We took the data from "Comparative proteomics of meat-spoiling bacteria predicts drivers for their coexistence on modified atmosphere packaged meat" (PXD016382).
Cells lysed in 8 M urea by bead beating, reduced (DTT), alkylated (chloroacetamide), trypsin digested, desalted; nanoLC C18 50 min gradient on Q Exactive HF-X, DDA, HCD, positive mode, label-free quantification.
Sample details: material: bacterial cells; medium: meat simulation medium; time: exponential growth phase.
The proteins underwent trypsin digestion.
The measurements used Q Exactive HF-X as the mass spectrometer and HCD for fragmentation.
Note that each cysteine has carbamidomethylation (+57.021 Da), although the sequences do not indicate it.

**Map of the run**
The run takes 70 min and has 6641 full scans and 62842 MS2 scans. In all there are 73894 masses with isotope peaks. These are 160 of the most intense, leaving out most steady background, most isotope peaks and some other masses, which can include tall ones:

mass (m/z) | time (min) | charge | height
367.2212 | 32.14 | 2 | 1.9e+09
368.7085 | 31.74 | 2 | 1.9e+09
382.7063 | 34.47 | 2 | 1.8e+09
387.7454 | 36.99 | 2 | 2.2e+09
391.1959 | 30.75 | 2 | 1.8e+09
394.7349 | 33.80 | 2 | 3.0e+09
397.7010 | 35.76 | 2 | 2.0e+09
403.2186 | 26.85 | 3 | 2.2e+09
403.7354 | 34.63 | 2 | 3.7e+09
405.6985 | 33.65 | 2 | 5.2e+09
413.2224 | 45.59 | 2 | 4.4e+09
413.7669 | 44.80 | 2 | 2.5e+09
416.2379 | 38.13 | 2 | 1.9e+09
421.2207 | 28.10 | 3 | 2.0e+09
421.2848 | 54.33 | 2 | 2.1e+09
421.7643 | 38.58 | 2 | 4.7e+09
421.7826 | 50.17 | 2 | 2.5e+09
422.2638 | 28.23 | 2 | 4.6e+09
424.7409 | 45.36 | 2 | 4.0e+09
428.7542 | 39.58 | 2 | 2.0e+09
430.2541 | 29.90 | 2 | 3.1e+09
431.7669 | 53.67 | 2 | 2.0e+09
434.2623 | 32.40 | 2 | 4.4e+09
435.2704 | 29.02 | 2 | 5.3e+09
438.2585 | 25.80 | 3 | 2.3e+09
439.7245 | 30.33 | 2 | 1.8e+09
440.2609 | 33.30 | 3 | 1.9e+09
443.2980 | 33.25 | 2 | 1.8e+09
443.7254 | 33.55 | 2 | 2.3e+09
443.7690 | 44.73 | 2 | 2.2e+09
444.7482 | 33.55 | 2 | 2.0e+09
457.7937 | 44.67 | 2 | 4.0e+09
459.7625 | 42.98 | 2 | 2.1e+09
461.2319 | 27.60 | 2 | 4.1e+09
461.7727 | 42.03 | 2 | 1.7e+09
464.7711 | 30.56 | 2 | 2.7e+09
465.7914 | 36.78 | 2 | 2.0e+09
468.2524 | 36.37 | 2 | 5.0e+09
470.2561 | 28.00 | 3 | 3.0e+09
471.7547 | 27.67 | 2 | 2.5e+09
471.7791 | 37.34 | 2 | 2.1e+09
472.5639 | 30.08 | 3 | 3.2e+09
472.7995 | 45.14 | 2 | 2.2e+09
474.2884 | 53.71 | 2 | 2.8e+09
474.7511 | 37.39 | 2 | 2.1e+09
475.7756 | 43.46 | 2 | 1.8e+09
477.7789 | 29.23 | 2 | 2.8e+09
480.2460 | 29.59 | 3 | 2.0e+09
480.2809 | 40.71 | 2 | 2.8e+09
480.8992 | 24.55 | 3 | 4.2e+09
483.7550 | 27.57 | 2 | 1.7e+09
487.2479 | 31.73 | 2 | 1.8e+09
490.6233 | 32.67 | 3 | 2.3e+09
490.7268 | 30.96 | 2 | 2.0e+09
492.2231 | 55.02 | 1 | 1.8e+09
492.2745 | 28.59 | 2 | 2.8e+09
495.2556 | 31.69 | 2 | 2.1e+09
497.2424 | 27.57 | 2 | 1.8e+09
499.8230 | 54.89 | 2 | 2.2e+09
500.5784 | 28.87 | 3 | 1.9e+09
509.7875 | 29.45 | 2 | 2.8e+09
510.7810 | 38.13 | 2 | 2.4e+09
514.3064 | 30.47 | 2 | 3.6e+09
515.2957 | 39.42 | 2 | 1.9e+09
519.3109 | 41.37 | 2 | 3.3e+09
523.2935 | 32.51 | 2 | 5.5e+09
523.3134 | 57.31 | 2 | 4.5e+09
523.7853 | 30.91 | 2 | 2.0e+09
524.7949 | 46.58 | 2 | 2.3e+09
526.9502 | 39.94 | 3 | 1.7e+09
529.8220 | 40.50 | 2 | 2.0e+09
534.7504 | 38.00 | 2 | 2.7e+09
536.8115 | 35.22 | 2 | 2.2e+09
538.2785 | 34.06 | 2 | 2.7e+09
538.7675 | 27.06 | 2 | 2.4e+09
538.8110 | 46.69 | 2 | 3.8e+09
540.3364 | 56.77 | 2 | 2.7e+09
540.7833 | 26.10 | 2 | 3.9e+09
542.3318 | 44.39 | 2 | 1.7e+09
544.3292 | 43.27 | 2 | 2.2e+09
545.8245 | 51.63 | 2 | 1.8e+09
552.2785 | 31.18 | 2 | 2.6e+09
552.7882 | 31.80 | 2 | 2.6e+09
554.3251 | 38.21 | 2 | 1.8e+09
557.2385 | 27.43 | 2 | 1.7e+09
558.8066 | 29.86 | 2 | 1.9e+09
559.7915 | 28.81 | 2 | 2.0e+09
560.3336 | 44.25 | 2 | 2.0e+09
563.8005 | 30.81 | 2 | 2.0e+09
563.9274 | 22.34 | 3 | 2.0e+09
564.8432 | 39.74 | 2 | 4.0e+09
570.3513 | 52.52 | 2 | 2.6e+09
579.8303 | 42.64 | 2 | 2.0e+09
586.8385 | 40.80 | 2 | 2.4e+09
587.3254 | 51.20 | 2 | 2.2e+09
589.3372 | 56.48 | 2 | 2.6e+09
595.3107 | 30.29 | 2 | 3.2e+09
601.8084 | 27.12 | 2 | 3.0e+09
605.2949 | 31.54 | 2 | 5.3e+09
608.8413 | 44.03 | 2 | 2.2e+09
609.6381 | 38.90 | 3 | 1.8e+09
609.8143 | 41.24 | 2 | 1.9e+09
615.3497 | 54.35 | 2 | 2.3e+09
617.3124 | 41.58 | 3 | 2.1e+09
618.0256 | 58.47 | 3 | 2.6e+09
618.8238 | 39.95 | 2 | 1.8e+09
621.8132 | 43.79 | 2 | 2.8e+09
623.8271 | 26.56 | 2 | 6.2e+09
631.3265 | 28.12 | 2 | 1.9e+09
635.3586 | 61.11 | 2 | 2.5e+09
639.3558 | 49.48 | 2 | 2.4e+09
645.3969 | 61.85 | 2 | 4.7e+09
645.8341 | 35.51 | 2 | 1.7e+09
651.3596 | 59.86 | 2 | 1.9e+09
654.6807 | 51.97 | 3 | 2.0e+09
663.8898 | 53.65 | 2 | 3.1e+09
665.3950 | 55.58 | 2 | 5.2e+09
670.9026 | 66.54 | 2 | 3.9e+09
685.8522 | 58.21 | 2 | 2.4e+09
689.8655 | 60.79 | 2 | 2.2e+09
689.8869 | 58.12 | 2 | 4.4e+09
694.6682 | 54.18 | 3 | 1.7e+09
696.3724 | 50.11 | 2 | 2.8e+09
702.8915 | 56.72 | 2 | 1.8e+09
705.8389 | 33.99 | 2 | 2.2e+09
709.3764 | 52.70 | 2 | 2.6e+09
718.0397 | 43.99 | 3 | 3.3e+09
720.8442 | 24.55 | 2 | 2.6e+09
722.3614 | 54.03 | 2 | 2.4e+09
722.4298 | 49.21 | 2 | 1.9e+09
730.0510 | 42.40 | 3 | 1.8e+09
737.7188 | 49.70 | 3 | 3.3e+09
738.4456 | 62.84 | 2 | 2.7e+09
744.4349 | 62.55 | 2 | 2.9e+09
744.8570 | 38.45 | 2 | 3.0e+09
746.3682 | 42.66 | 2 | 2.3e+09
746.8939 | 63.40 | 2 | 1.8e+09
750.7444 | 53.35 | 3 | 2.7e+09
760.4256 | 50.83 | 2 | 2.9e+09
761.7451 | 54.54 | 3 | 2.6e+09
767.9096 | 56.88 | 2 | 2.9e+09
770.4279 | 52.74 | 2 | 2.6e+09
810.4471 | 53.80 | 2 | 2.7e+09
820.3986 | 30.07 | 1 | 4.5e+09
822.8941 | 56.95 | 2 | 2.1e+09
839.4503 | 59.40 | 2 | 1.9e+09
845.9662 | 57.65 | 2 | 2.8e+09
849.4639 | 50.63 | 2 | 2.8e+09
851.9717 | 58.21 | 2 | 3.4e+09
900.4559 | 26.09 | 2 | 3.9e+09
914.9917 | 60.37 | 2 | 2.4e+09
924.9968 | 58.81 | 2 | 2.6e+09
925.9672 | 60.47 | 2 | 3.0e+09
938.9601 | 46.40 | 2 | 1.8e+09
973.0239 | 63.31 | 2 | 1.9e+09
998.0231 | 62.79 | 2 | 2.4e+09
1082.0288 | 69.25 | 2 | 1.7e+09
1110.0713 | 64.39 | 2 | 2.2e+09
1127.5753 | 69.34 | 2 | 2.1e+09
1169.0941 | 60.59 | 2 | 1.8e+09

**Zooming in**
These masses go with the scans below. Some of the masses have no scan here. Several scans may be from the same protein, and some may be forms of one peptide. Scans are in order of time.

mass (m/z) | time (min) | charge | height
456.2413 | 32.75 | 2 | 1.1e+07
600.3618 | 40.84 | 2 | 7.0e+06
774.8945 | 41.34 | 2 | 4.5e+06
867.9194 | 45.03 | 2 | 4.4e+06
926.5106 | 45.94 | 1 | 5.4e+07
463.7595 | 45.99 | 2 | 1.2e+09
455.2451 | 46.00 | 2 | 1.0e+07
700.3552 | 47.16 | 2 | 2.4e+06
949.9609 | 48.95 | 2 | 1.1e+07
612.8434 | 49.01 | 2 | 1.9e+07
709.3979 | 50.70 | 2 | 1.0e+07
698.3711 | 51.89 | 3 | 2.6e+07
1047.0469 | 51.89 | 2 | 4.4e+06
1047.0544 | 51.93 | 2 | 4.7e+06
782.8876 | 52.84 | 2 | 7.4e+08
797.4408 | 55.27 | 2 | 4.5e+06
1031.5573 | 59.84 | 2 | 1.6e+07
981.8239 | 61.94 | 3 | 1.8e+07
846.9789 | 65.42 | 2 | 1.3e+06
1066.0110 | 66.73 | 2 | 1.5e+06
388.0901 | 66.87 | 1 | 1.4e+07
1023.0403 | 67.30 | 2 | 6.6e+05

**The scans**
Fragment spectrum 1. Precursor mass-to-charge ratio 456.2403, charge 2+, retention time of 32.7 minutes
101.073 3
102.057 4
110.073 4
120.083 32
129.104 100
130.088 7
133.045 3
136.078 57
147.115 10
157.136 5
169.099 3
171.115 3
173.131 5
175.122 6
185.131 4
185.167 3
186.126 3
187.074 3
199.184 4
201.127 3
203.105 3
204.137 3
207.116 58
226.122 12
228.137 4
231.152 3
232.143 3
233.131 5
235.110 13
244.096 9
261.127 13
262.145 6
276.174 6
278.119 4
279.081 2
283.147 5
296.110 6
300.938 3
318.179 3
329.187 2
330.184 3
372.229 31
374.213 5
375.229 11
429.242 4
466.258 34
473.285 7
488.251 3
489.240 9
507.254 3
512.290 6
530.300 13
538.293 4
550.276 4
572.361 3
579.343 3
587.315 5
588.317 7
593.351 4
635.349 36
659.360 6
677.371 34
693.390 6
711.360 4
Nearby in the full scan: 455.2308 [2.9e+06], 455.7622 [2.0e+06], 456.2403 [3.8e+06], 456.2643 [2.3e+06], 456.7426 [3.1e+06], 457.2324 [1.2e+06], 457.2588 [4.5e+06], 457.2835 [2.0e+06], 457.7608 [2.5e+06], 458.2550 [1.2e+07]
Ion assignments: 147.115: y1 +K, 372.229: y3 +PQ, 530.300: y5 +GT, 677.371: y6 +F, 235.110: b2 +AY, 129.104: y1-H2O, 130.088: y1-NH3, 228.137: y4-H2O²⁺, 512.290: y5-H2O, 659.360: y6-H2O, 330.184: y6-H2O²⁺, 207.116: a2, 226.122: int PQ, 101.073: Imm-Q, 120.083: Imm-F, 136.078: Imm-Y
Possible sequences:
1. AYFGTPQK, probability 95%
Protein: Siphovirus ReqiPepy6 Gp37-like family protein (RAK27_06025, A0AAW9JSE6)

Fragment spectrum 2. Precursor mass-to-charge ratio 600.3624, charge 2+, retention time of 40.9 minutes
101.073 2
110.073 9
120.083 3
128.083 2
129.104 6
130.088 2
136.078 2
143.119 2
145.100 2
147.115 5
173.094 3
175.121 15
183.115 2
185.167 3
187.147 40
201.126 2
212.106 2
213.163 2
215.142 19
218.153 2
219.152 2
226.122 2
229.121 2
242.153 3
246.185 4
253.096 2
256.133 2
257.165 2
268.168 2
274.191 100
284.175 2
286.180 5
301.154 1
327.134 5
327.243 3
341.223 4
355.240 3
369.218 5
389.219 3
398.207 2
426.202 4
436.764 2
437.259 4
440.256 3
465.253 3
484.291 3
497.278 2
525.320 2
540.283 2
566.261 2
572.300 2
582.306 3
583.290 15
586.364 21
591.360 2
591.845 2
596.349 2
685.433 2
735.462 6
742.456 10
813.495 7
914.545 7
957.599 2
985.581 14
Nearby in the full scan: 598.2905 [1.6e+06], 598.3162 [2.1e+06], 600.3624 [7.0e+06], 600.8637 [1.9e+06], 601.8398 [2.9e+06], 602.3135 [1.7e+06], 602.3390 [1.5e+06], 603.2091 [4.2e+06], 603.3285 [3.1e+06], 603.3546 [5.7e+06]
Ion assignments: 147.115: y1 +K, 218.153: y2 +A, 586.364: y6, 685.433: y7 +V, 742.456: y8 +G, 813.495: y9 +A, 914.545: y10 +T, 985.581: y11 +A, 215.142: b2 +TI, 286.180: b3 +A, 129.104: y1-H2O, 130.088: y1-NH3, 201.126: y2-NH3, 484.291: y11-H2O²⁺, 268.168: b3-H2O, 369.218: b4-H2O, 440.256: b5-H2O, 497.278: b6-H2O, 596.349: b7-H2O, 187.147: a2, 591.360: parent-H2O²⁺, 591.845: parent-NH3²⁺, 256.133: int PSA, 301.154: int ATAG
Possible sequences:
1. TIATAGVPSAIAK, probability 99%
Protein: Polysaccharide biosynthesis protein (RAK27_15435, A0AAW9JU13)

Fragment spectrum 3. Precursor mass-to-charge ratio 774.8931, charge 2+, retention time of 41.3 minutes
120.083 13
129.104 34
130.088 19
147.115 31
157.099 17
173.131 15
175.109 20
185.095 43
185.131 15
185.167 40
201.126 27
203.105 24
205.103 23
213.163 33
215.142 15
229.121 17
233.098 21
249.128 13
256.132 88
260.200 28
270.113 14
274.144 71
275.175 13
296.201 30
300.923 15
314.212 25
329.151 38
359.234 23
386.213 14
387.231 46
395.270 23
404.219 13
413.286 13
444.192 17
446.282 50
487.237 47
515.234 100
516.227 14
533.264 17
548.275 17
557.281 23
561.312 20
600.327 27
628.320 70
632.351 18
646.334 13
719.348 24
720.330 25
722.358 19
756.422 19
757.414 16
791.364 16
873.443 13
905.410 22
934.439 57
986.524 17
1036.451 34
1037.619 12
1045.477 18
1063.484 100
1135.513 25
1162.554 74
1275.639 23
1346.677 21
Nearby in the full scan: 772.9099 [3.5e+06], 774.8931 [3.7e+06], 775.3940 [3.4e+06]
Ion assignments: 147.115: y1 +K, 275.175: y2 +Q, 404.219: y3 +E, 533.264: y4 +E, 719.348: y5 +W, 934.439: y7 +SQ, 1063.484: y8 +E, 1162.554: y9 +V, 1275.639: y10 +L, 1346.677: y11 +A, 203.105: b2 +TT, 274.144: b3 +A, 387.231: b4 +L, 129.104: y1-H2O, 130.088: y1-NH3, 386.213: y3-H2O, 1045.477: y8-H2O, 185.095: b2-H2O, 256.132: b3-H2O, 175.109: a2, 359.234: a4, 444.192: int QWE
Possible sequences:
1. TTALVESQWEEQK, probability 99%
Protein: Siphovirus ReqiPepy6 Gp37-like family protein (RAK27_06025, A0AAW9JSE6)
Likely interfering peptide: VITVVMNAGDGETNK, 2+, precursor 774.40. Ions: 213.163: b2, 314.212: b3, 548.275: y5, 720.330: y7, 791.364: y8, 905.410: y9, 1036.451: y10, 1135.513: y11

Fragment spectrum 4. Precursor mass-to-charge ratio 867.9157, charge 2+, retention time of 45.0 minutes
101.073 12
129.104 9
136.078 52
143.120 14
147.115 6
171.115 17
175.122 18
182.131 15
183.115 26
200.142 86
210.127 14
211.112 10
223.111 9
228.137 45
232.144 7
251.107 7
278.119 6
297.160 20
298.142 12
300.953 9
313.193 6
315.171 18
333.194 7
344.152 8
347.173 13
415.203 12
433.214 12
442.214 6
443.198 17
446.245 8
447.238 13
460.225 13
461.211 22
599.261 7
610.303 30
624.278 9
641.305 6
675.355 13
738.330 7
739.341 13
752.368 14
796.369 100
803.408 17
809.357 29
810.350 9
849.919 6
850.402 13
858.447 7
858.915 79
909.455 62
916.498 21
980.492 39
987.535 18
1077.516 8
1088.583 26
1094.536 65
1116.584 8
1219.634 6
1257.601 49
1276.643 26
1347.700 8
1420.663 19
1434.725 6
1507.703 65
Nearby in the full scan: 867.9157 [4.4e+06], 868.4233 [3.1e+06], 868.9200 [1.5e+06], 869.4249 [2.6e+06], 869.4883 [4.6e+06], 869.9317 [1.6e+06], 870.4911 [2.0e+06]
Ion assignments: 175.122: y1 +R, 232.144: y2 +G, 333.194: y3 +T, 447.238: y4 +N, 610.303: y5 +Y, 739.341: y6 +E, 796.369: y7 +G, 909.455: y8 +L, 980.492: y9 +A, 1094.536: y10 +N, 1257.601: y11 +Y, 1420.663: y12 +Y, 1507.703: y13 +S, 228.137: b2 +QV, 315.171: b3 +S, 641.305: b5 +YY, 1077.516: y10-NH3, 210.127: b2-H2O, 211.112: b2-NH3, 297.160: b3-H2O, 298.142: b3-NH3, 460.225: b4-H2O, 461.211: b4-NH3, 624.278: b5-NH3, 809.357: b7-NH3, 101.073: a1, 200.142: a2, 858.915: parent-H2O²⁺, 223.111: int SY-CO, 251.107: int SY, 278.119: int YN, 136.078: Imm-Y
Possible sequences:
1. QVSYYNALGEYNTGR, probability 99%
Protein: Polysaccharide biosynthesis protein (RAK27_15435, A0AAW9JU13)
Likely interfering peptide: AVESAGMTALQTQVGDR, 2+, precursor 867.44. Ions: 171.115: b2, 347.173: y3, 446.245: y4, 675.355: y6, 803.408: y7, 916.498: y8, 987.535: y9, 1088.583: y10, 1219.634: y11, 1276.643: y12, 1434.725: y14

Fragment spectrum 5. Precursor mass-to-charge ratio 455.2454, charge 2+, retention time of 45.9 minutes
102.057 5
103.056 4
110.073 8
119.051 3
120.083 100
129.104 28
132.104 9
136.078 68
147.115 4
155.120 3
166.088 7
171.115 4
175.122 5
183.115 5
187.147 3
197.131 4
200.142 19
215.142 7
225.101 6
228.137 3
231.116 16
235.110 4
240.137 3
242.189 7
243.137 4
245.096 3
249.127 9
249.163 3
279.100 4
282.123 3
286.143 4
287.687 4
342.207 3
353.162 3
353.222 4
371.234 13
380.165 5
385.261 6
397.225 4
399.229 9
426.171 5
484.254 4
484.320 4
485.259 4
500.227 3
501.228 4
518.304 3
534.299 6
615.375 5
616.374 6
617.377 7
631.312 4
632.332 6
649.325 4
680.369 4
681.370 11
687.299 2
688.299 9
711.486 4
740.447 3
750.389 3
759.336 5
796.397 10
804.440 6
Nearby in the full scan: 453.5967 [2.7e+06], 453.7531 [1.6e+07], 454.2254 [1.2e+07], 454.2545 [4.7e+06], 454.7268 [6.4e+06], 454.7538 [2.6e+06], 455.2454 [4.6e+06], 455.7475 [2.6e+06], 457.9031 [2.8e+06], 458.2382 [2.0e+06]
Ion assignments: 166.088: y1 +F, 426.171: y3 +YN(-nh3), 796.397: y6 +KEI, 242.189: b2 +IK, 371.234: b3 +E, 484.320: b4 +I, 245.096: y2-H2O, 353.222: b3-H2O, 215.142: int EI-CO, 243.137: int EI, 534.299: int KEIY, 102.057: Imm-E, 120.083: Imm-F, 136.078: Imm-Y
Possible sequences:
1. IKEIYN(-nh3)F, probability 45%
Protein: Alpha-ketoacid dehydrogenase subunit beta (RAK27_16745, A0AAW9KDU2), if the peptide is right

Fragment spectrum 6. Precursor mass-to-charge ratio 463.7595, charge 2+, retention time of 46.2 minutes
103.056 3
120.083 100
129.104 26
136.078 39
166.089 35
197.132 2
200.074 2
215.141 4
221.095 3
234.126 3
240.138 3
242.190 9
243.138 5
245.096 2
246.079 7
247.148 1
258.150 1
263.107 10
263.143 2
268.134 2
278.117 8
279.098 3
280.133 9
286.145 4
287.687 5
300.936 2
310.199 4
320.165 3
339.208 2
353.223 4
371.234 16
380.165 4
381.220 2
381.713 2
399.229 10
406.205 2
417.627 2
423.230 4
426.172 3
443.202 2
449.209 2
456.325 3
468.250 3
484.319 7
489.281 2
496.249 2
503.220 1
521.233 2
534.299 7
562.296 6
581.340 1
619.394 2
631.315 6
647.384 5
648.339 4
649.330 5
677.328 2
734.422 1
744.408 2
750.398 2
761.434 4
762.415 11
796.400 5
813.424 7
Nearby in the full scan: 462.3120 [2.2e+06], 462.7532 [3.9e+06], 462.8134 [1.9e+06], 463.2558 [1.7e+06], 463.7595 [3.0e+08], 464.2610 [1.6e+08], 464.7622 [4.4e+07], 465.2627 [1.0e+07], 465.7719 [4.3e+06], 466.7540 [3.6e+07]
Ion assignments: 166.089: y1 +F, 280.133: y2 +N, 443.202: y3 +Y, 813.424: y6 +KEI, 242.190: b2 +IK, 371.234: b3 +E, 484.319: b4 +I, 647.384: b5 +Y, 761.434: b6 +N, 381.220: b6²⁺, 263.107: y2-NH3, 426.172: y3-NH3, 796.400: y6-NH3, 353.223: b3-H2O, 744.408: b6-NH3, 456.325: a4, 619.394: a5, 215.141: int EI-CO, 240.138: int KE-H2O, 243.138: int EI, 258.150: int KE, 278.117: int YN, 406.205: int EIY, 534.299: int KEIY, 120.083: Imm-F, 136.078: Imm-Y
Possible sequences:
1. IKEIYNF, probability 99%
Protein: Alpha-ketoacid dehydrogenase subunit beta (RAK27_16745, A0AAW9KDU2)

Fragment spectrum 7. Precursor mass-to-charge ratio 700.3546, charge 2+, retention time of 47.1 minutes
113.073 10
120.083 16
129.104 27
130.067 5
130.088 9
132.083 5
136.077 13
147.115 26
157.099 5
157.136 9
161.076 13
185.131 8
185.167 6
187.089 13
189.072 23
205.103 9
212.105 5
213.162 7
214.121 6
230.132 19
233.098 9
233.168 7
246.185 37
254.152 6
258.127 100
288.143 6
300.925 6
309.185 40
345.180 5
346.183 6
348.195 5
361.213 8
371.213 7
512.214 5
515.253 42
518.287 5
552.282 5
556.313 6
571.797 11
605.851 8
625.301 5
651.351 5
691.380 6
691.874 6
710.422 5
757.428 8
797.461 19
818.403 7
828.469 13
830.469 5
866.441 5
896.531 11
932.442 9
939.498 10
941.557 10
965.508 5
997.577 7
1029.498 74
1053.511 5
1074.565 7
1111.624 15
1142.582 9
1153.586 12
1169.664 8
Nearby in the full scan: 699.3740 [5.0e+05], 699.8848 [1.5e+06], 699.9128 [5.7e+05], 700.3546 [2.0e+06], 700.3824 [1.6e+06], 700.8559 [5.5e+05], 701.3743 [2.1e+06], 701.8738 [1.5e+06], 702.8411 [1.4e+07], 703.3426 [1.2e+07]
Ion assignments: 147.115: y1 +K, 518.287: y4 +IEE, 818.403: y7 +AND, 932.442: y8 +N, 1029.498: y9 +P, 515.253: y9²⁺, 1142.582: y10 +L, 571.797: y10²⁺, 258.127: b2 +AW, 371.213: b3 +L, 129.104: y1-H2O, 130.088: y1-NH3, 230.132: a2, 512.214: int PNAND, 625.301: int PNANDI
Possible sequences:
1. AWLPNANDIEEK, probability 99%
Protein: Alpha-ketoacid dehydrogenase subunit beta (RAK27_16745, A0AAW9KDU2)

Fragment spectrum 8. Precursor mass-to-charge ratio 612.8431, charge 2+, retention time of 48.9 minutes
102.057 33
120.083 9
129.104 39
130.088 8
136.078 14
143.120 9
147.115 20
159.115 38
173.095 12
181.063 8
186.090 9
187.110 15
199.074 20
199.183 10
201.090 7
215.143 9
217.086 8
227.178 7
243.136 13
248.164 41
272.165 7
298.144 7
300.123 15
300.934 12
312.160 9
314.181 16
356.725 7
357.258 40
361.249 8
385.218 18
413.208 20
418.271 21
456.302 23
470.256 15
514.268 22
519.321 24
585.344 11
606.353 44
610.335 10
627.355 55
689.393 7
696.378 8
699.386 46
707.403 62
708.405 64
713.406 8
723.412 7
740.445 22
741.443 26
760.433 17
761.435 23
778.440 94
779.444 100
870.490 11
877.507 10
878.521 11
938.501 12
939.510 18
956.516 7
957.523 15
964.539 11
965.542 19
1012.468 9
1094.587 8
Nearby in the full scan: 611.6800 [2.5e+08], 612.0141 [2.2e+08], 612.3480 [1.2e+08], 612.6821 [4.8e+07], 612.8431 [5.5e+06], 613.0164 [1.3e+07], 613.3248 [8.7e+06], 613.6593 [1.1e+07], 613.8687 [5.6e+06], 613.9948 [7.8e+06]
Ion assignments: no assignments
Possible sequences: no confident match

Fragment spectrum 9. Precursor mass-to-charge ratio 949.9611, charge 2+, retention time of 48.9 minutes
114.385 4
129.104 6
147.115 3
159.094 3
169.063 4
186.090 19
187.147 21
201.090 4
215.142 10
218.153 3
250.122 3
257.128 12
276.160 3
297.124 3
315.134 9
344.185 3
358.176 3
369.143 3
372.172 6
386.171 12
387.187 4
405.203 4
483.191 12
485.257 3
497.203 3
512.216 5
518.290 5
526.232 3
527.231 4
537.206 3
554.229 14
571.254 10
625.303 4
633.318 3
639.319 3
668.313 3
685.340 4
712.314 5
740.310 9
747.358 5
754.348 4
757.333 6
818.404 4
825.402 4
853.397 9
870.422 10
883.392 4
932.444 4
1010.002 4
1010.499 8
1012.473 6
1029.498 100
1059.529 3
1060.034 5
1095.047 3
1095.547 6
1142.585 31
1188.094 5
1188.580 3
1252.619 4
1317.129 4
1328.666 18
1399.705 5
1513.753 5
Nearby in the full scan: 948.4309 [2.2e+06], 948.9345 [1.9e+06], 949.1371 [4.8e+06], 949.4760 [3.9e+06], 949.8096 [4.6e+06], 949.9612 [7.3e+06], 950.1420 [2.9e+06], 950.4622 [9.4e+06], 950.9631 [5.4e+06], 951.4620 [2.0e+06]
Against scan 7, this peptide measures about 499.21 Da heavier. The peaks in common include that scan's y1, y4, y7, y8, y9 and y10. Moved by the same mass: that scan's b2 to 757.333 (b7 here), b3 to 870.422 (b8 here).
Ion assignments: 147.115: y1 +K, 276.160: y2 +E, 405.203: y3 +E, 518.290: y4 +I, 633.318: y5 +D, 747.358: y6 +N, 818.404: y7 +A, 932.444: y8 +N, 1029.498: y9 +P, 1142.585: y10 +L, 1328.666: y11 +W, 1399.705: y12 +A, 1513.753: y13 +N, 186.090: b2 +GQ, 257.128: b3 +A, 386.171: b4 +E, 571.254: b6 +NA, 757.333: b7 +W, 870.422: b8 +L, 129.104: y1-H2O, 1012.473: y9-NH3, 169.063: b2-NH3, 369.143: b4-NH3, 483.191: b5-NH3, 554.229: b6-NH3, 740.310: b7-NH3, 853.397: b8-NH3, 358.176: a4, 201.090: int AE, 297.124: int AEN-H2O, 315.134: int AEN, 372.172: int NAW, 485.257: int NAWL, 512.216: int PNAND, 625.303: int PNANDI, 159.094: Imm-W
Possible sequences:
1. GQAENAWLPNANDIEEK, probability 99%
Protein: Alpha-ketoacid dehydrogenase subunit beta (RAK27_16745, A0AAW9KDU2)

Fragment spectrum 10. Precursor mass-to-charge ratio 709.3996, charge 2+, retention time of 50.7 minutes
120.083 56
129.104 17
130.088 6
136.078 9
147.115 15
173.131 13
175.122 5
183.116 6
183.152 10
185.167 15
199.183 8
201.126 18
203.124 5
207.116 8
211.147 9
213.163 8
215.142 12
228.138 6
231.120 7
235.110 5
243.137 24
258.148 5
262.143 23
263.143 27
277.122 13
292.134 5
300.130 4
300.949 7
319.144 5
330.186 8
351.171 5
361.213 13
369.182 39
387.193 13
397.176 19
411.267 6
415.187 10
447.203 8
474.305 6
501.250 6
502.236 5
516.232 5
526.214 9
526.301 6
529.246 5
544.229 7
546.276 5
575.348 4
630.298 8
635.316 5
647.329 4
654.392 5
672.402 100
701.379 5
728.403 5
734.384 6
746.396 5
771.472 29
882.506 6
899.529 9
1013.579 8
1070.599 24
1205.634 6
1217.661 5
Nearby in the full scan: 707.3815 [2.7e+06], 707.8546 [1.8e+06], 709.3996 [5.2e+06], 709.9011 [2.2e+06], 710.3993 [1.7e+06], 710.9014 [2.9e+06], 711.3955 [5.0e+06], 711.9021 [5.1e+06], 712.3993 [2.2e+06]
Ion assignments: 147.115: y1 +K, 262.143: y2 +D, 361.213: y3 +V, 575.348: y5 +TL, 672.402: y6 +P, 771.472: y7 +V, 899.529: y8 +Q, 1013.579: y9 +N, 1070.599: y10 +G, 1217.661: y11 +F, 201.126: b2 +LS, 647.329: b6, 746.396: b7 +V, 129.104: y1-H2O, 130.088: y1-NH3, 654.392: y6-H2O, 882.506: y8-NH3, 183.116: b2-H2O, 330.186: b3-H2O, 501.250: b5-H2O, 502.236: b5-NH3, 630.298: b6-NH3, 173.131: a2, 185.167: int LV-CO, 207.116: int SF-CO, 213.163: int LV, 215.142: int TL, 228.138: int QV, 235.110: int SF, 292.134: int SFG, 319.144: int FGN, 411.267: int VPTL, 447.203: int FGNQ, 120.083: Imm-F
Possible sequences:
1. LSFGNQVPTLVDK, probability 99%
Protein: Siphovirus ReqiPepy6 Gp37-like family protein (RAK27_06025, A0AAW9JSE6)

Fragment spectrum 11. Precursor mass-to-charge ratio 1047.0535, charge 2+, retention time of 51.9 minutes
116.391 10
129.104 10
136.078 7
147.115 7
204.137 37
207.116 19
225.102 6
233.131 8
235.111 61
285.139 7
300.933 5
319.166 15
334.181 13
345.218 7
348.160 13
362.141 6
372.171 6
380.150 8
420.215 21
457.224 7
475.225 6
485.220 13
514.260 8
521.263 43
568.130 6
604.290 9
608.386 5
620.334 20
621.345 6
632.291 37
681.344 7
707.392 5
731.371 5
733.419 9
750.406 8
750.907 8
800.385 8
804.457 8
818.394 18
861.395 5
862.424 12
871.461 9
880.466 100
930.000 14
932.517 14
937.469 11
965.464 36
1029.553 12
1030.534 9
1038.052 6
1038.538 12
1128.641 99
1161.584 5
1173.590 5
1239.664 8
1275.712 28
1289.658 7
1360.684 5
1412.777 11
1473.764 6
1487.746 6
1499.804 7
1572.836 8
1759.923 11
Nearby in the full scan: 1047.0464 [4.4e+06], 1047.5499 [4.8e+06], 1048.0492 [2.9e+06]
Ion assignments: 147.115: y1 +K, 204.137: y2 +G, 319.166: y3 +D, 420.215: y4 +T, 521.263: y5 +T, 620.334: y6 +V, 733.419: y7 +L, 804.457: y8 +A, 932.517: y10 +GA, 1128.641: y12 +PV, 1275.712: y13 +F, 1412.777: y14 +H, 1499.804: y15 +S, 750.406: y15²⁺, 1759.923: y17 +PY, 880.466: y17²⁺, 930.000: y18²⁺ +V, 235.111: b2 +AY, 334.181: b3 +V, 818.394: b7, 965.464: b8 +F, 1161.584: b10 +PV, 1289.658: b12 +GA, 1360.684: b13 +A, 1473.764: b14 +L, 1572.836: b15 +V, 129.104: y1-H2O, 871.461: y17-H2O²⁺, 800.385: b7-H2O, 207.116: a2, 937.469: a8, 1038.052: parent-H2O²⁺, 1038.538: parent-NH3²⁺, 225.102: int SH, 285.139: int HF, 348.160: int PYS, 372.171: int SHF, 485.220: int PYSH, 632.291: int PYSHF, 136.078: Imm-Y, 750.907: y15²⁺ M+1
Possible sequences:
1. AYVPYSHFPVGAALVTTDGK, probability 99%
Protein: Cytidine deaminase (RAK27_04845, A0AAW9JZB8)

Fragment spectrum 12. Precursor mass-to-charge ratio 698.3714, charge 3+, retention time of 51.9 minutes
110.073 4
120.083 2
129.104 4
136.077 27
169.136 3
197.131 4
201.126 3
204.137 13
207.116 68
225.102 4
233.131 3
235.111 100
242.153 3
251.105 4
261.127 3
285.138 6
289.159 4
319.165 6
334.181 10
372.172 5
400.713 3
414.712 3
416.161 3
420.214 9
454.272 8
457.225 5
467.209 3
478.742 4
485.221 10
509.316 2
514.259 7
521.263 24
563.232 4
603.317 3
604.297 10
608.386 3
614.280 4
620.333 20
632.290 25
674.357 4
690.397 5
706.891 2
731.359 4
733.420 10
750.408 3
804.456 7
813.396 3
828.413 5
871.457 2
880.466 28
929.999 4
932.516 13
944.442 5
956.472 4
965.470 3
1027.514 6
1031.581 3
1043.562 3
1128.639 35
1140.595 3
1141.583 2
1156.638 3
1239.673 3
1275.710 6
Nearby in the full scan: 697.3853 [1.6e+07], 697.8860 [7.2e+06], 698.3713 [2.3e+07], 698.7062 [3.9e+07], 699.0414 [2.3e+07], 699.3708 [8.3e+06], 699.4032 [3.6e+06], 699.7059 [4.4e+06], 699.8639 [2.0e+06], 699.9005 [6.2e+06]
The same neutral mass as scan 11, in a different charge state and at about the same time. Shared peaks include scan 11's y7, y8, y10, y12, y13, y15²⁺, y17²⁺ and y18²⁺.
Ion assignments: 204.137: y2 +GK, 319.165: y3 +D, 420.214: y4 +T, 521.263: y5 +T, 620.333: y6 +V, 733.420: y7 +L, 804.456: y8 +A, 932.516: y10 +GA, 1031.581: y11 +V, 1128.639: y12 +P, 1275.710: y13 +F, 706.891: y14²⁺ +H, 750.408: y15²⁺ +S, 880.466: y17²⁺ +PY, 929.999: y18²⁺ +V, 235.111: b2 +AY, 334.181: b3 +V, 965.470: b8, 129.104: y1-H2O, 871.457: y17-H2O²⁺, 207.116: a2, 169.136: int VP-CO, 197.131: int VP, 201.126: int VT, 225.102: int SH, 233.131: int PY-CO, 251.105: int YS, 261.127: int PY, 285.138: int HF, 372.172: int SHF, 485.221: int PYSH, 509.316: int PVGAAL, 632.290: int PYSHF, 110.073: Imm-H, 120.083: Imm-F, 136.077: Imm-Y
Possible sequences:
1. AYVPYSHFPVGAALVTTDGK, probability 99%
Protein: Cytidine deaminase (RAK27_04845, A0AAW9JZB8)

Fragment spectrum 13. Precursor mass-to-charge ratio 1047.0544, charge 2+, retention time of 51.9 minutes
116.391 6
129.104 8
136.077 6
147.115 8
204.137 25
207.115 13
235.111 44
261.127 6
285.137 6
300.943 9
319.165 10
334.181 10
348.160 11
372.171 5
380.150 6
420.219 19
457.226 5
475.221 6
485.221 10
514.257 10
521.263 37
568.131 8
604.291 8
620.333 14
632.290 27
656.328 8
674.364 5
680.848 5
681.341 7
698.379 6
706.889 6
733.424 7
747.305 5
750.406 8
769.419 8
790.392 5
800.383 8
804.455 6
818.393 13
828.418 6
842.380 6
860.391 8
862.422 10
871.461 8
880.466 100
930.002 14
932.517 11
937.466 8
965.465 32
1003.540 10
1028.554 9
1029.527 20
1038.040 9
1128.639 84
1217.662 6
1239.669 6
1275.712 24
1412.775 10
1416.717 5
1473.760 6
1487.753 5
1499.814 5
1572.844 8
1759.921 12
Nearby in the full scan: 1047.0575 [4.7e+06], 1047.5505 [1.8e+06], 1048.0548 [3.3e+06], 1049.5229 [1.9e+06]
Same precursor as scan 11 and at about the same time. Recurring here: that scan's y12, y13, y14, y15, y15²⁺, y17, y17²⁺ and y18²⁺.
Ion assignments: 147.115: y1 +K, 204.137: y2 +G, 319.165: y3 +D, 420.219: y4 +T, 521.263: y5 +T, 620.333: y6 +V, 733.424: y7 +L, 804.455: y8 +A, 932.517: y10 +GA, 1128.639: y12 +PV, 1275.712: y13 +F, 1412.775: y14 +H, 706.889: y14²⁺, 1499.814: y15 +S, 750.406: y15²⁺, 1759.921: y17 +PY, 880.466: y17²⁺, 930.002: y18²⁺ +V, 235.111: b2 +AY, 334.181: b3 +V, 818.393: b7, 965.465: b8 +F, 680.848: b13²⁺, 1473.760: b14 +L, 1572.844: b15 +V, 129.104: y1-H2O, 698.379: y14-NH3²⁺, 871.461: y17-H2O²⁺, 800.383: b7-H2O, 207.115: a2, 937.466: a8, 1038.040: parent-H2O²⁺, 261.127: int PY, 285.137: int HF, 348.160: int PYS, 372.171: int SHF, 485.221: int PYSH, 632.290: int PYSHF, 136.077: Imm-Y
Possible sequences:
1. AYVPYSHFPVGAALVTTDGK, probability 99%
Protein: Cytidine deaminase (RAK27_04845, A0AAW9JZB8)

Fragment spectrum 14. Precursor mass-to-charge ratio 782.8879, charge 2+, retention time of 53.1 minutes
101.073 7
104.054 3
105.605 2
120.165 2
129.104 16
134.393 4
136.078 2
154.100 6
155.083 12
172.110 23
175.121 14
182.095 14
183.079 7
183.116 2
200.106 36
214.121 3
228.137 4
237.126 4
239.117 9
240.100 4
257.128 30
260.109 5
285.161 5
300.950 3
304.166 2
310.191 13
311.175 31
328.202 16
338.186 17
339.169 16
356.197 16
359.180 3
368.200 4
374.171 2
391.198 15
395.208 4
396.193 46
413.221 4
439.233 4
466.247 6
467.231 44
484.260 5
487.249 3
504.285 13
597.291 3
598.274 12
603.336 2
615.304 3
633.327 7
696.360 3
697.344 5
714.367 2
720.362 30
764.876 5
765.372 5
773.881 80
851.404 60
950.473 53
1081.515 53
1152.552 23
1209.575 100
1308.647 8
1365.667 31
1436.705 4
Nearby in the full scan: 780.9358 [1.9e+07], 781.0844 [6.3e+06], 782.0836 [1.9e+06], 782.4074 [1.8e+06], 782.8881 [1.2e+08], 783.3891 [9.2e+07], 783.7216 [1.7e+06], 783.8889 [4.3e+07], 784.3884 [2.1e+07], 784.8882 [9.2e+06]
Ion assignments: 175.121: y1 +R, 304.166: y2 +E, 391.198: y3 +S, 504.285: y4 +I, 633.327: y5 +E, 720.362: y6 +S, 851.404: y7 +M, 950.473: y8 +V, 1081.515: y9 +M, 1152.552: y10 +A, 1209.575: y11 +G, 1308.647: y12 +V, 1365.667: y13 +G, 1436.705: y14 +A, 200.106: b2 +QA, 257.128: b3 +G, 356.197: b4 +V, 413.221: b5 +G, 484.260: b6 +A, 615.304: b7 +M, 714.367: b8 +V, 374.171: y3-NH3, 182.095: b2-H2O, 183.079: b2-NH3, 239.117: b3-H2O, 240.100: b3-NH3, 338.186: b4-H2O, 339.169: b4-NH3, 395.208: b5-H2O, 396.193: b5-NH3, 466.247: b6-H2O, 467.231: b6-NH3, 597.291: b7-H2O, 598.274: b7-NH3, 696.360: b8-H2O, 697.344: b8-NH3, 101.073: a1, 172.110: a2, 328.202: a4, 773.881: parent-H2O²⁺, 214.121: int GVG, 228.137: int AGV, 260.109: int GAM, 285.161: int AGVG, 359.180: int VGAM, 104.054: Imm-M
Possible sequences:
1. QAGVGAMVMSEISER, probability 99%
Protein: Alpha-ketoacid dehydrogenase subunit beta (RAK27_16745, A0AAW9KDU2)

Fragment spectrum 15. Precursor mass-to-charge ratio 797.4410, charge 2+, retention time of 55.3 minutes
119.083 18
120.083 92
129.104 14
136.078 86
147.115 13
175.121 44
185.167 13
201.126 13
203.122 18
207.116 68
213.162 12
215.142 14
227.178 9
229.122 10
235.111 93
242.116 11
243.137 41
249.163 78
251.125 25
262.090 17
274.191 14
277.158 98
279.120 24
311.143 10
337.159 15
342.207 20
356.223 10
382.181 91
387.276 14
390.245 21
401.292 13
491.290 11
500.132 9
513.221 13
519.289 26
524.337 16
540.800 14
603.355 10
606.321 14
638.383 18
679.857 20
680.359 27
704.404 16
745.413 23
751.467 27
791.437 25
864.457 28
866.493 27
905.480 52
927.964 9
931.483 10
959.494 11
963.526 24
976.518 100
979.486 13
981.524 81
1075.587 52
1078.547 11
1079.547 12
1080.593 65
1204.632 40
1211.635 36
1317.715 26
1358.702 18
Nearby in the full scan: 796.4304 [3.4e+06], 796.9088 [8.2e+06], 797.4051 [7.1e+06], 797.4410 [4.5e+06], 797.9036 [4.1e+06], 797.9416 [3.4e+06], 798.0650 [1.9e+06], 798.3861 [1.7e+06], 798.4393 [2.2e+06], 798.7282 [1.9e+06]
Ion assignments: 175.121: y1 +R, 401.292: y3 +IL, 603.355: y5 +SD, 704.404: y6 +T, 791.437: y7 +S, 905.480: y8 +N, 976.518: y9 +A, 1075.587: y10 +V, 1204.632: y11 +E, 1317.715: y12 +L, 277.158: b2 +YL, 390.245: b3 +L, 519.289: b4 +E, 1078.547: b10, 959.494: y9-NH3, 249.163: a2, 491.290: a4, 342.207: int LEV, 356.223: int LLE, 136.078: Imm-Y, 1079.547: b10 M+1
Possible sequences:
1. YLLEVANSTSDILR, probability 99%
Protein: Siphovirus ReqiPepy6 Gp37-like family protein (RAK27_06025, A0AAW9JSE6)

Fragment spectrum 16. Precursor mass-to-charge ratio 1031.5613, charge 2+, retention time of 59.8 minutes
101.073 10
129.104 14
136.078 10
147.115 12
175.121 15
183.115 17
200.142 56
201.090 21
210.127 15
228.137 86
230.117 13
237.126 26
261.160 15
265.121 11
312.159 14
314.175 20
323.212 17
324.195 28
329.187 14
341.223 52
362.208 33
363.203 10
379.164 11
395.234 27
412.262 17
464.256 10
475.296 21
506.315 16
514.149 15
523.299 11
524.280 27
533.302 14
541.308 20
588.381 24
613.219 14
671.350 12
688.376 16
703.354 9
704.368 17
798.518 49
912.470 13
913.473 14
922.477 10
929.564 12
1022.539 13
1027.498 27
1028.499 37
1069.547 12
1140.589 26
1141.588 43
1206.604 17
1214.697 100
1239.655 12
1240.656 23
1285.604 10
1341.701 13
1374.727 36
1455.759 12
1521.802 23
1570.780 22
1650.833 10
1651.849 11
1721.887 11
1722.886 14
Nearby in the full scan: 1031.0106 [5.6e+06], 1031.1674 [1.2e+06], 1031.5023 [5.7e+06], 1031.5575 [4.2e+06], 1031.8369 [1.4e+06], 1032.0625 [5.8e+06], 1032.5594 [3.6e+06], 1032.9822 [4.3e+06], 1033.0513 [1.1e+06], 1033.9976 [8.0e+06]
Ion assignments: 147.115: y1 +K, 261.160: y2 +N, 362.208: y3 +T, 475.296: y4 +L, 588.381: y5 +L, 798.518: y7 +PI, 929.564: y8 +M, 1214.697: y11 +PST, 1374.727: y12 +C, 1521.802: y13 +F, 1650.833: y14 +E, 1721.887: y15 +A, 228.137: b2 +QV, 341.223: b3 +I, 412.262: b4 +A, 541.308: b5 +E, 688.376: b6 +F, 129.104: y1-H2O, 210.127: b2-H2O, 323.212: b3-H2O, 324.195: b3-NH3, 395.234: b4-NH3, 523.299: b5-H2O, 524.280: b5-NH3, 671.350: b6-NH3, 1570.780: b14-NH3, 101.073: a1, 200.142: a2, 201.090: int AE, 314.175: int IAE, 329.187: int LTN, 1651.849: y14 M+1, 1722.886: y15 M+1
Possible sequences:
1. QVIAEFCPSTMPILLTNK, probability 90%
Protein: Cytidine deaminase (RAK27_04845, A0AAW9JZB8)
Likely interfering peptide: TYGGIDNTVIDQYDAFLR, 2+, precursor 1031.01. Ions: 175.121: y1, 265.121: b2, 379.164: b4, 506.315: y4, 912.470: y7, 1027.498: y8, 1140.589: y9, 1239.655: y10

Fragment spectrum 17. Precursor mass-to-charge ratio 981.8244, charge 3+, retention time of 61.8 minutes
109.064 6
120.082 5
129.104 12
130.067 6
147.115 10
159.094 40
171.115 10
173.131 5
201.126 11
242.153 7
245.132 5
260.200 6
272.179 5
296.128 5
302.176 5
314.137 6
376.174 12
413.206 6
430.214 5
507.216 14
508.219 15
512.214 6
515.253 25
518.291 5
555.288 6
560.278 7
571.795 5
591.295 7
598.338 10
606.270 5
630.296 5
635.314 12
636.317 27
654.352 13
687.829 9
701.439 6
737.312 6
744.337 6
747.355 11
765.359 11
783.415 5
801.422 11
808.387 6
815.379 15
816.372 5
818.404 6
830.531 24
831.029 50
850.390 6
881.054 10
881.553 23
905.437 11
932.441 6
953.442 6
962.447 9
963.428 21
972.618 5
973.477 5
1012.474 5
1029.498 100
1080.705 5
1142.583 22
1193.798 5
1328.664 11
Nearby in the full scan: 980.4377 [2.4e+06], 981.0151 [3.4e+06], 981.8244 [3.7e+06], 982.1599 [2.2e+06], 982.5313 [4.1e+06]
Compared with scan 9, the neutral mass is about 1044.54 Da heavier. The peaks in common include that scan's y1, y4, y6, y7, y8, y9, y10 and y11.
Ion assignments: 147.115: y1 +K, 518.291: y4 +IEE, 747.355: y6 +ND, 818.404: y7 +A, 932.441: y8 +N, 1029.498: y9 +P, 515.253: y9²⁺, 1142.583: y10 +L, 571.795: y10²⁺, 1328.664: y11 +W, 171.115: b2 +VA, 242.153: b3 +A, 555.288: b6 +PDT, 654.352: b7 +V, 801.422: b8 +F, 129.104: y1-H2O, 1012.474: y9-NH3, 783.415: b8-H2O, 173.131: int TV-CO, 201.126: int TV, 245.132: int FP, 296.128: int PDT-H2O, 314.137: int PDT, 413.206: int PDTV, 430.214: int PFGQ, 512.214: int PNAND, 560.278: int PDTVF, 630.296: int PFGQAE, 120.082: Imm-F, 159.094: Imm-W
Possible sequences:
1. VAAPDTVFPFGQAENAWLPNANDIEEK, probability 99%
Protein: Alpha-ketoacid dehydrogenase subunit beta (RAK27_16745, A0AAW9KDU2)

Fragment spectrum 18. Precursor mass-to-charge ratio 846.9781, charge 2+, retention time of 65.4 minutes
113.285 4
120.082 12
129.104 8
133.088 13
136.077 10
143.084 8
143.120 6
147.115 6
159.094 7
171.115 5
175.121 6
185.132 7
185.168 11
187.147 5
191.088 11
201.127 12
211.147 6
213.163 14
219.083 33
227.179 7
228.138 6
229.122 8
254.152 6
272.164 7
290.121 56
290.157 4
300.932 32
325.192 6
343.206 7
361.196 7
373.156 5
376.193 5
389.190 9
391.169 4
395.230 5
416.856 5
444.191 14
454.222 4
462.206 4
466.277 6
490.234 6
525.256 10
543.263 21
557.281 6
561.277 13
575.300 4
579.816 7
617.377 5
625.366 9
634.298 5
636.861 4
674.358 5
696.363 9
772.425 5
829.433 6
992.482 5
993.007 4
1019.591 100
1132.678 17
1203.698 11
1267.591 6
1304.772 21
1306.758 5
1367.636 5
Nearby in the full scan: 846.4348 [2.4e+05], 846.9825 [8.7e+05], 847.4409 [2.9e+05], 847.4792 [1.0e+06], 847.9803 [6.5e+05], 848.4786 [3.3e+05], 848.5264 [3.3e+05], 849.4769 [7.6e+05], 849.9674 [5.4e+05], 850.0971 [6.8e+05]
Ion assignments: 147.115: y1 +K, 395.230: y3 +FT, 466.277: y4 +A, 696.363: y6 +TE, 1019.591: y9 +PLI, 1132.678: y10 +I, 1203.698: y11 +A, 1304.772: y12 +T, 219.083: b2 +SM, 290.121: b3 +A, 389.190: b4 +V, 490.234: b5 +T, 561.277: b6 +A, 674.358: b7 +I, 129.104: y1-H2O, 543.263: b6-H2O, 191.088: a2, 361.196: a4, 143.120: int AV-CO, 171.115: int AV, 185.132: int AI, 201.127: int VT, 211.147: int IP, 227.179: int LI, 254.152: int AVT-H2O, 272.164: int AVT, 625.366: int PLITEA, 120.082: Imm-F
Possible sequences:
1. SMAVTAIPLITEAFTK, probability 99%
Protein: Polysaccharide biosynthesis protein (RAK27_15435, A0AAW9JU13)

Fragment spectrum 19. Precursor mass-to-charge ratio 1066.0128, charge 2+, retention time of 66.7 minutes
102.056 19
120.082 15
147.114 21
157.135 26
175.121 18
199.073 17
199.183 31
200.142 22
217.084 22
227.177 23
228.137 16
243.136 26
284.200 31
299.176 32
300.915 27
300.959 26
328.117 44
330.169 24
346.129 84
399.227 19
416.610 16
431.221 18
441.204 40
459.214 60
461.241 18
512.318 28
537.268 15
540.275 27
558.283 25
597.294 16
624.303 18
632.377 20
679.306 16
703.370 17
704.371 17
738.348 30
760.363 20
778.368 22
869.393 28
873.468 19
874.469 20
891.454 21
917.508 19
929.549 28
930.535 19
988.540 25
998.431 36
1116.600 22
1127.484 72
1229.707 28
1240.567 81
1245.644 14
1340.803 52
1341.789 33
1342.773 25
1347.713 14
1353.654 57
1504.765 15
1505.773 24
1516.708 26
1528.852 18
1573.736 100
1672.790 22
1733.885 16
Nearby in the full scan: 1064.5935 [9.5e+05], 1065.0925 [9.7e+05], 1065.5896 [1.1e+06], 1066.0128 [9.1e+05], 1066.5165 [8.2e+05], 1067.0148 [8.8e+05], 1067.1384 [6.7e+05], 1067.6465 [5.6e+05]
Ion assignments: 147.114: y1 +K, 537.268: y4 +NFE, 624.303: y5 +S, 738.348: y6 +N, 869.393: y7 +M, 998.431: y8 +E, 1127.484: y9 +E, 1240.567: y10 +I, 1353.654: y11 +L, 1516.708: y12 +Y, 1573.736: y13 +G, 1672.790: y14 +V, 217.084: b2 +ES, 346.129: b3 +E, 459.214: b4 +L, 558.283: b5 +V, 778.368: b7 +GY, 891.454: b8 +L, 199.073: b2-H2O, 328.117: b3-H2O, 441.204: b4-H2O, 540.275: b5-H2O, 597.294: b6-H2O, 760.363: b7-H2O, 102.056: a1, 431.221: a4, 199.183: int LI-CO, 227.177: int LI, 243.136: int EL, 330.169: int SEL, 399.227: int ELVG, 120.082: Imm-F
Possible sequences:
1. ESELVGYLIEEMNSNFEK, probability 99%
Protein: Siphovirus ReqiPepy6 Gp37-like family protein (RAK27_06025, A0AAW9JSE6)

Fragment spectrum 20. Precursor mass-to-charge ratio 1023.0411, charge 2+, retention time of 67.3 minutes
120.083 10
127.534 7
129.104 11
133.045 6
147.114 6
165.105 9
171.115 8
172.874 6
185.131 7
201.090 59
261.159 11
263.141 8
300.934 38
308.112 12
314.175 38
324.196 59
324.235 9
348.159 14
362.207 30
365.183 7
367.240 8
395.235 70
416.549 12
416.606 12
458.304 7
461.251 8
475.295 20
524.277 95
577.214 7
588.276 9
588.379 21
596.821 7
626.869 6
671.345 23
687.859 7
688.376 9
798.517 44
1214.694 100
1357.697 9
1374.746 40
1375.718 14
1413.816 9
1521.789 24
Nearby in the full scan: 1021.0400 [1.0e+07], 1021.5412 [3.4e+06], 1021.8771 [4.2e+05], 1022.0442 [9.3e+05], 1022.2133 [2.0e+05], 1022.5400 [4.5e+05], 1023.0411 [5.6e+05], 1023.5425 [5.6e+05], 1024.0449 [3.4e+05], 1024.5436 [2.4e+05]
Against scan 16, the neutral mass is about 17.04 Da lighter. Shared peaks include scan 16's y2, y3, y4, y5, y7, y11, y12 and y13. Shifted by that mass: scan 16's b5 to 524.277, b6 to 671.345.
Ion assignments: 147.114: y1 +K, 261.159: y2 +N, 362.207: y3 +T, 475.295: y4 +L, 588.379: y5 +L, 798.517: y7 +PI, 1214.694: y11, 1374.746: y12 +C, 687.859: y12²⁺, 1521.789: y13 +F, 324.196: b3 +(pyro)-QVI, 395.235: b4 +A, 524.277: b5 +E, 671.345: b6 +F, 129.104: y1-H2O, 1357.697: y12-NH3, 367.240: a4, 185.131: int IA, 201.090: int AE, 308.112: int FC, 314.175: int IAE, 324.235: int PIL, 348.159: int AEF, 120.083: Imm-F, 133.045: Imm-C(cam)
Possible sequences:
1. (pyro)-QVIAEFCPSTMPILLTNK, probability 99%
Protein: Cytidine deaminase (RAK27_04845, A0AAW9JZB8)

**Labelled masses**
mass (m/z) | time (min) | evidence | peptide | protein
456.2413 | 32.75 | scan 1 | AYFGTPQK | Siphovirus ReqiPepy6 Gp37-like family protein (A0AAW9JSE6)
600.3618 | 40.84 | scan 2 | TIATAGVPSAIAK | Polysaccharide biosynthesis protein (A0AAW9JU13)
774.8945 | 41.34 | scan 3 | TTALVESQWEEQK | Siphovirus ReqiPepy6 Gp37-like family protein (A0AAW9JSE6)
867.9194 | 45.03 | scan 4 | QVSYYNALGEYNTGR | Polysaccharide biosynthesis protein (A0AAW9JU13)
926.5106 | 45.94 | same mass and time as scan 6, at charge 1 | IKEIYNF | Alpha-ketoacid dehydrogenase subunit beta (A0AAW9KDU2)
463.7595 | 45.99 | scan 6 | IKEIYNF | Alpha-ketoacid dehydrogenase subunit beta (A0AAW9KDU2)
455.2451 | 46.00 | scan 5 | IKEIYN(-nh3)F (only a guess) | Alpha-ketoacid dehydrogenase subunit beta (A0AAW9KDU2), if the peptide is right
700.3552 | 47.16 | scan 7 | AWLPNANDIEEK | Alpha-ketoacid dehydrogenase subunit beta (A0AAW9KDU2)
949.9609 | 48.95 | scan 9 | GQAENAWLPNANDIEEK | Alpha-ketoacid dehydrogenase subunit beta (A0AAW9KDU2)
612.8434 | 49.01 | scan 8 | unassigned | -
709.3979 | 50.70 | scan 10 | LSFGNQVPTLVDK | Siphovirus ReqiPepy6 Gp37-like family protein (A0AAW9JSE6)
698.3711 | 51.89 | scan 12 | AYVPYSHFPVGAALVTTDGK | Cytidine deaminase (A0AAW9JZB8)
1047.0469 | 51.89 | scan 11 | AYVPYSHFPVGAALVTTDGK | Cytidine deaminase (A0AAW9JZB8)
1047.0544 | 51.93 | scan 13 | AYVPYSHFPVGAALVTTDGK | Cytidine deaminase (A0AAW9JZB8)
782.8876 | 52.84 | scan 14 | QAGVGAMVMSEISER | Alpha-ketoacid dehydrogenase subunit beta (A0AAW9KDU2)
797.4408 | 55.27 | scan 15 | YLLEVANSTSDILR | Siphovirus ReqiPepy6 Gp37-like family protein (A0AAW9JSE6)
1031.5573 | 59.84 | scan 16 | QVIAEFCPSTMPILLTNK | Cytidine deaminase (A0AAW9JZB8)
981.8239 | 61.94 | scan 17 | VAAPDTVFPFGQAENAWLPNANDIEEK | Alpha-ketoacid dehydrogenase subunit beta (A0AAW9KDU2)
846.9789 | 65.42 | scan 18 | SMAVTAIPLITEAFTK | Polysaccharide biosynthesis protein (A0AAW9JU13)
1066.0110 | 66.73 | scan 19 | ESELVGYLIEEMNSNFEK | Siphovirus ReqiPepy6 Gp37-like family protein (A0AAW9JSE6)
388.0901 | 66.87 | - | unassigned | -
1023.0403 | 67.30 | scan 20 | (pyro)-QVIAEFCPSTMPILLTNK | Cytidine deaminase (A0AAW9JZB8)

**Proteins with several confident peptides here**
- Scans 1, 3, 10, 15 and 19: 5 peptides of Siphovirus ReqiPepy6 Gp37-like family protein (RAK27_06025, A0AAW9JSE6). These scans cover residues 62-79, 105-112, 225-251 and 349-361 of its 367 residues.
- Scans 2, 4 and 18: 3 peptides of Polysaccharide biosynthesis protein (RAK27_15435, A0AAW9JU13). These scans cover residues 77-104 and 321-336 of its 552 residues.
- Scans 6, 7, 9, 14 and 17: 5 peptides of Alpha-ketoacid dehydrogenase subunit beta (RAK27_16745, A0AAW9KDU2). These scans cover residues 266-280 and 292-325 of its 325 residues. Scan 5 may belong here too.
- Scans 11, 12, 13, 16 and 20: 2 peptides of Cytidine deaminase (RAK27_04845, A0AAW9JZB8). These scans cover residues 22-41 and 96-113 of its 137 residues.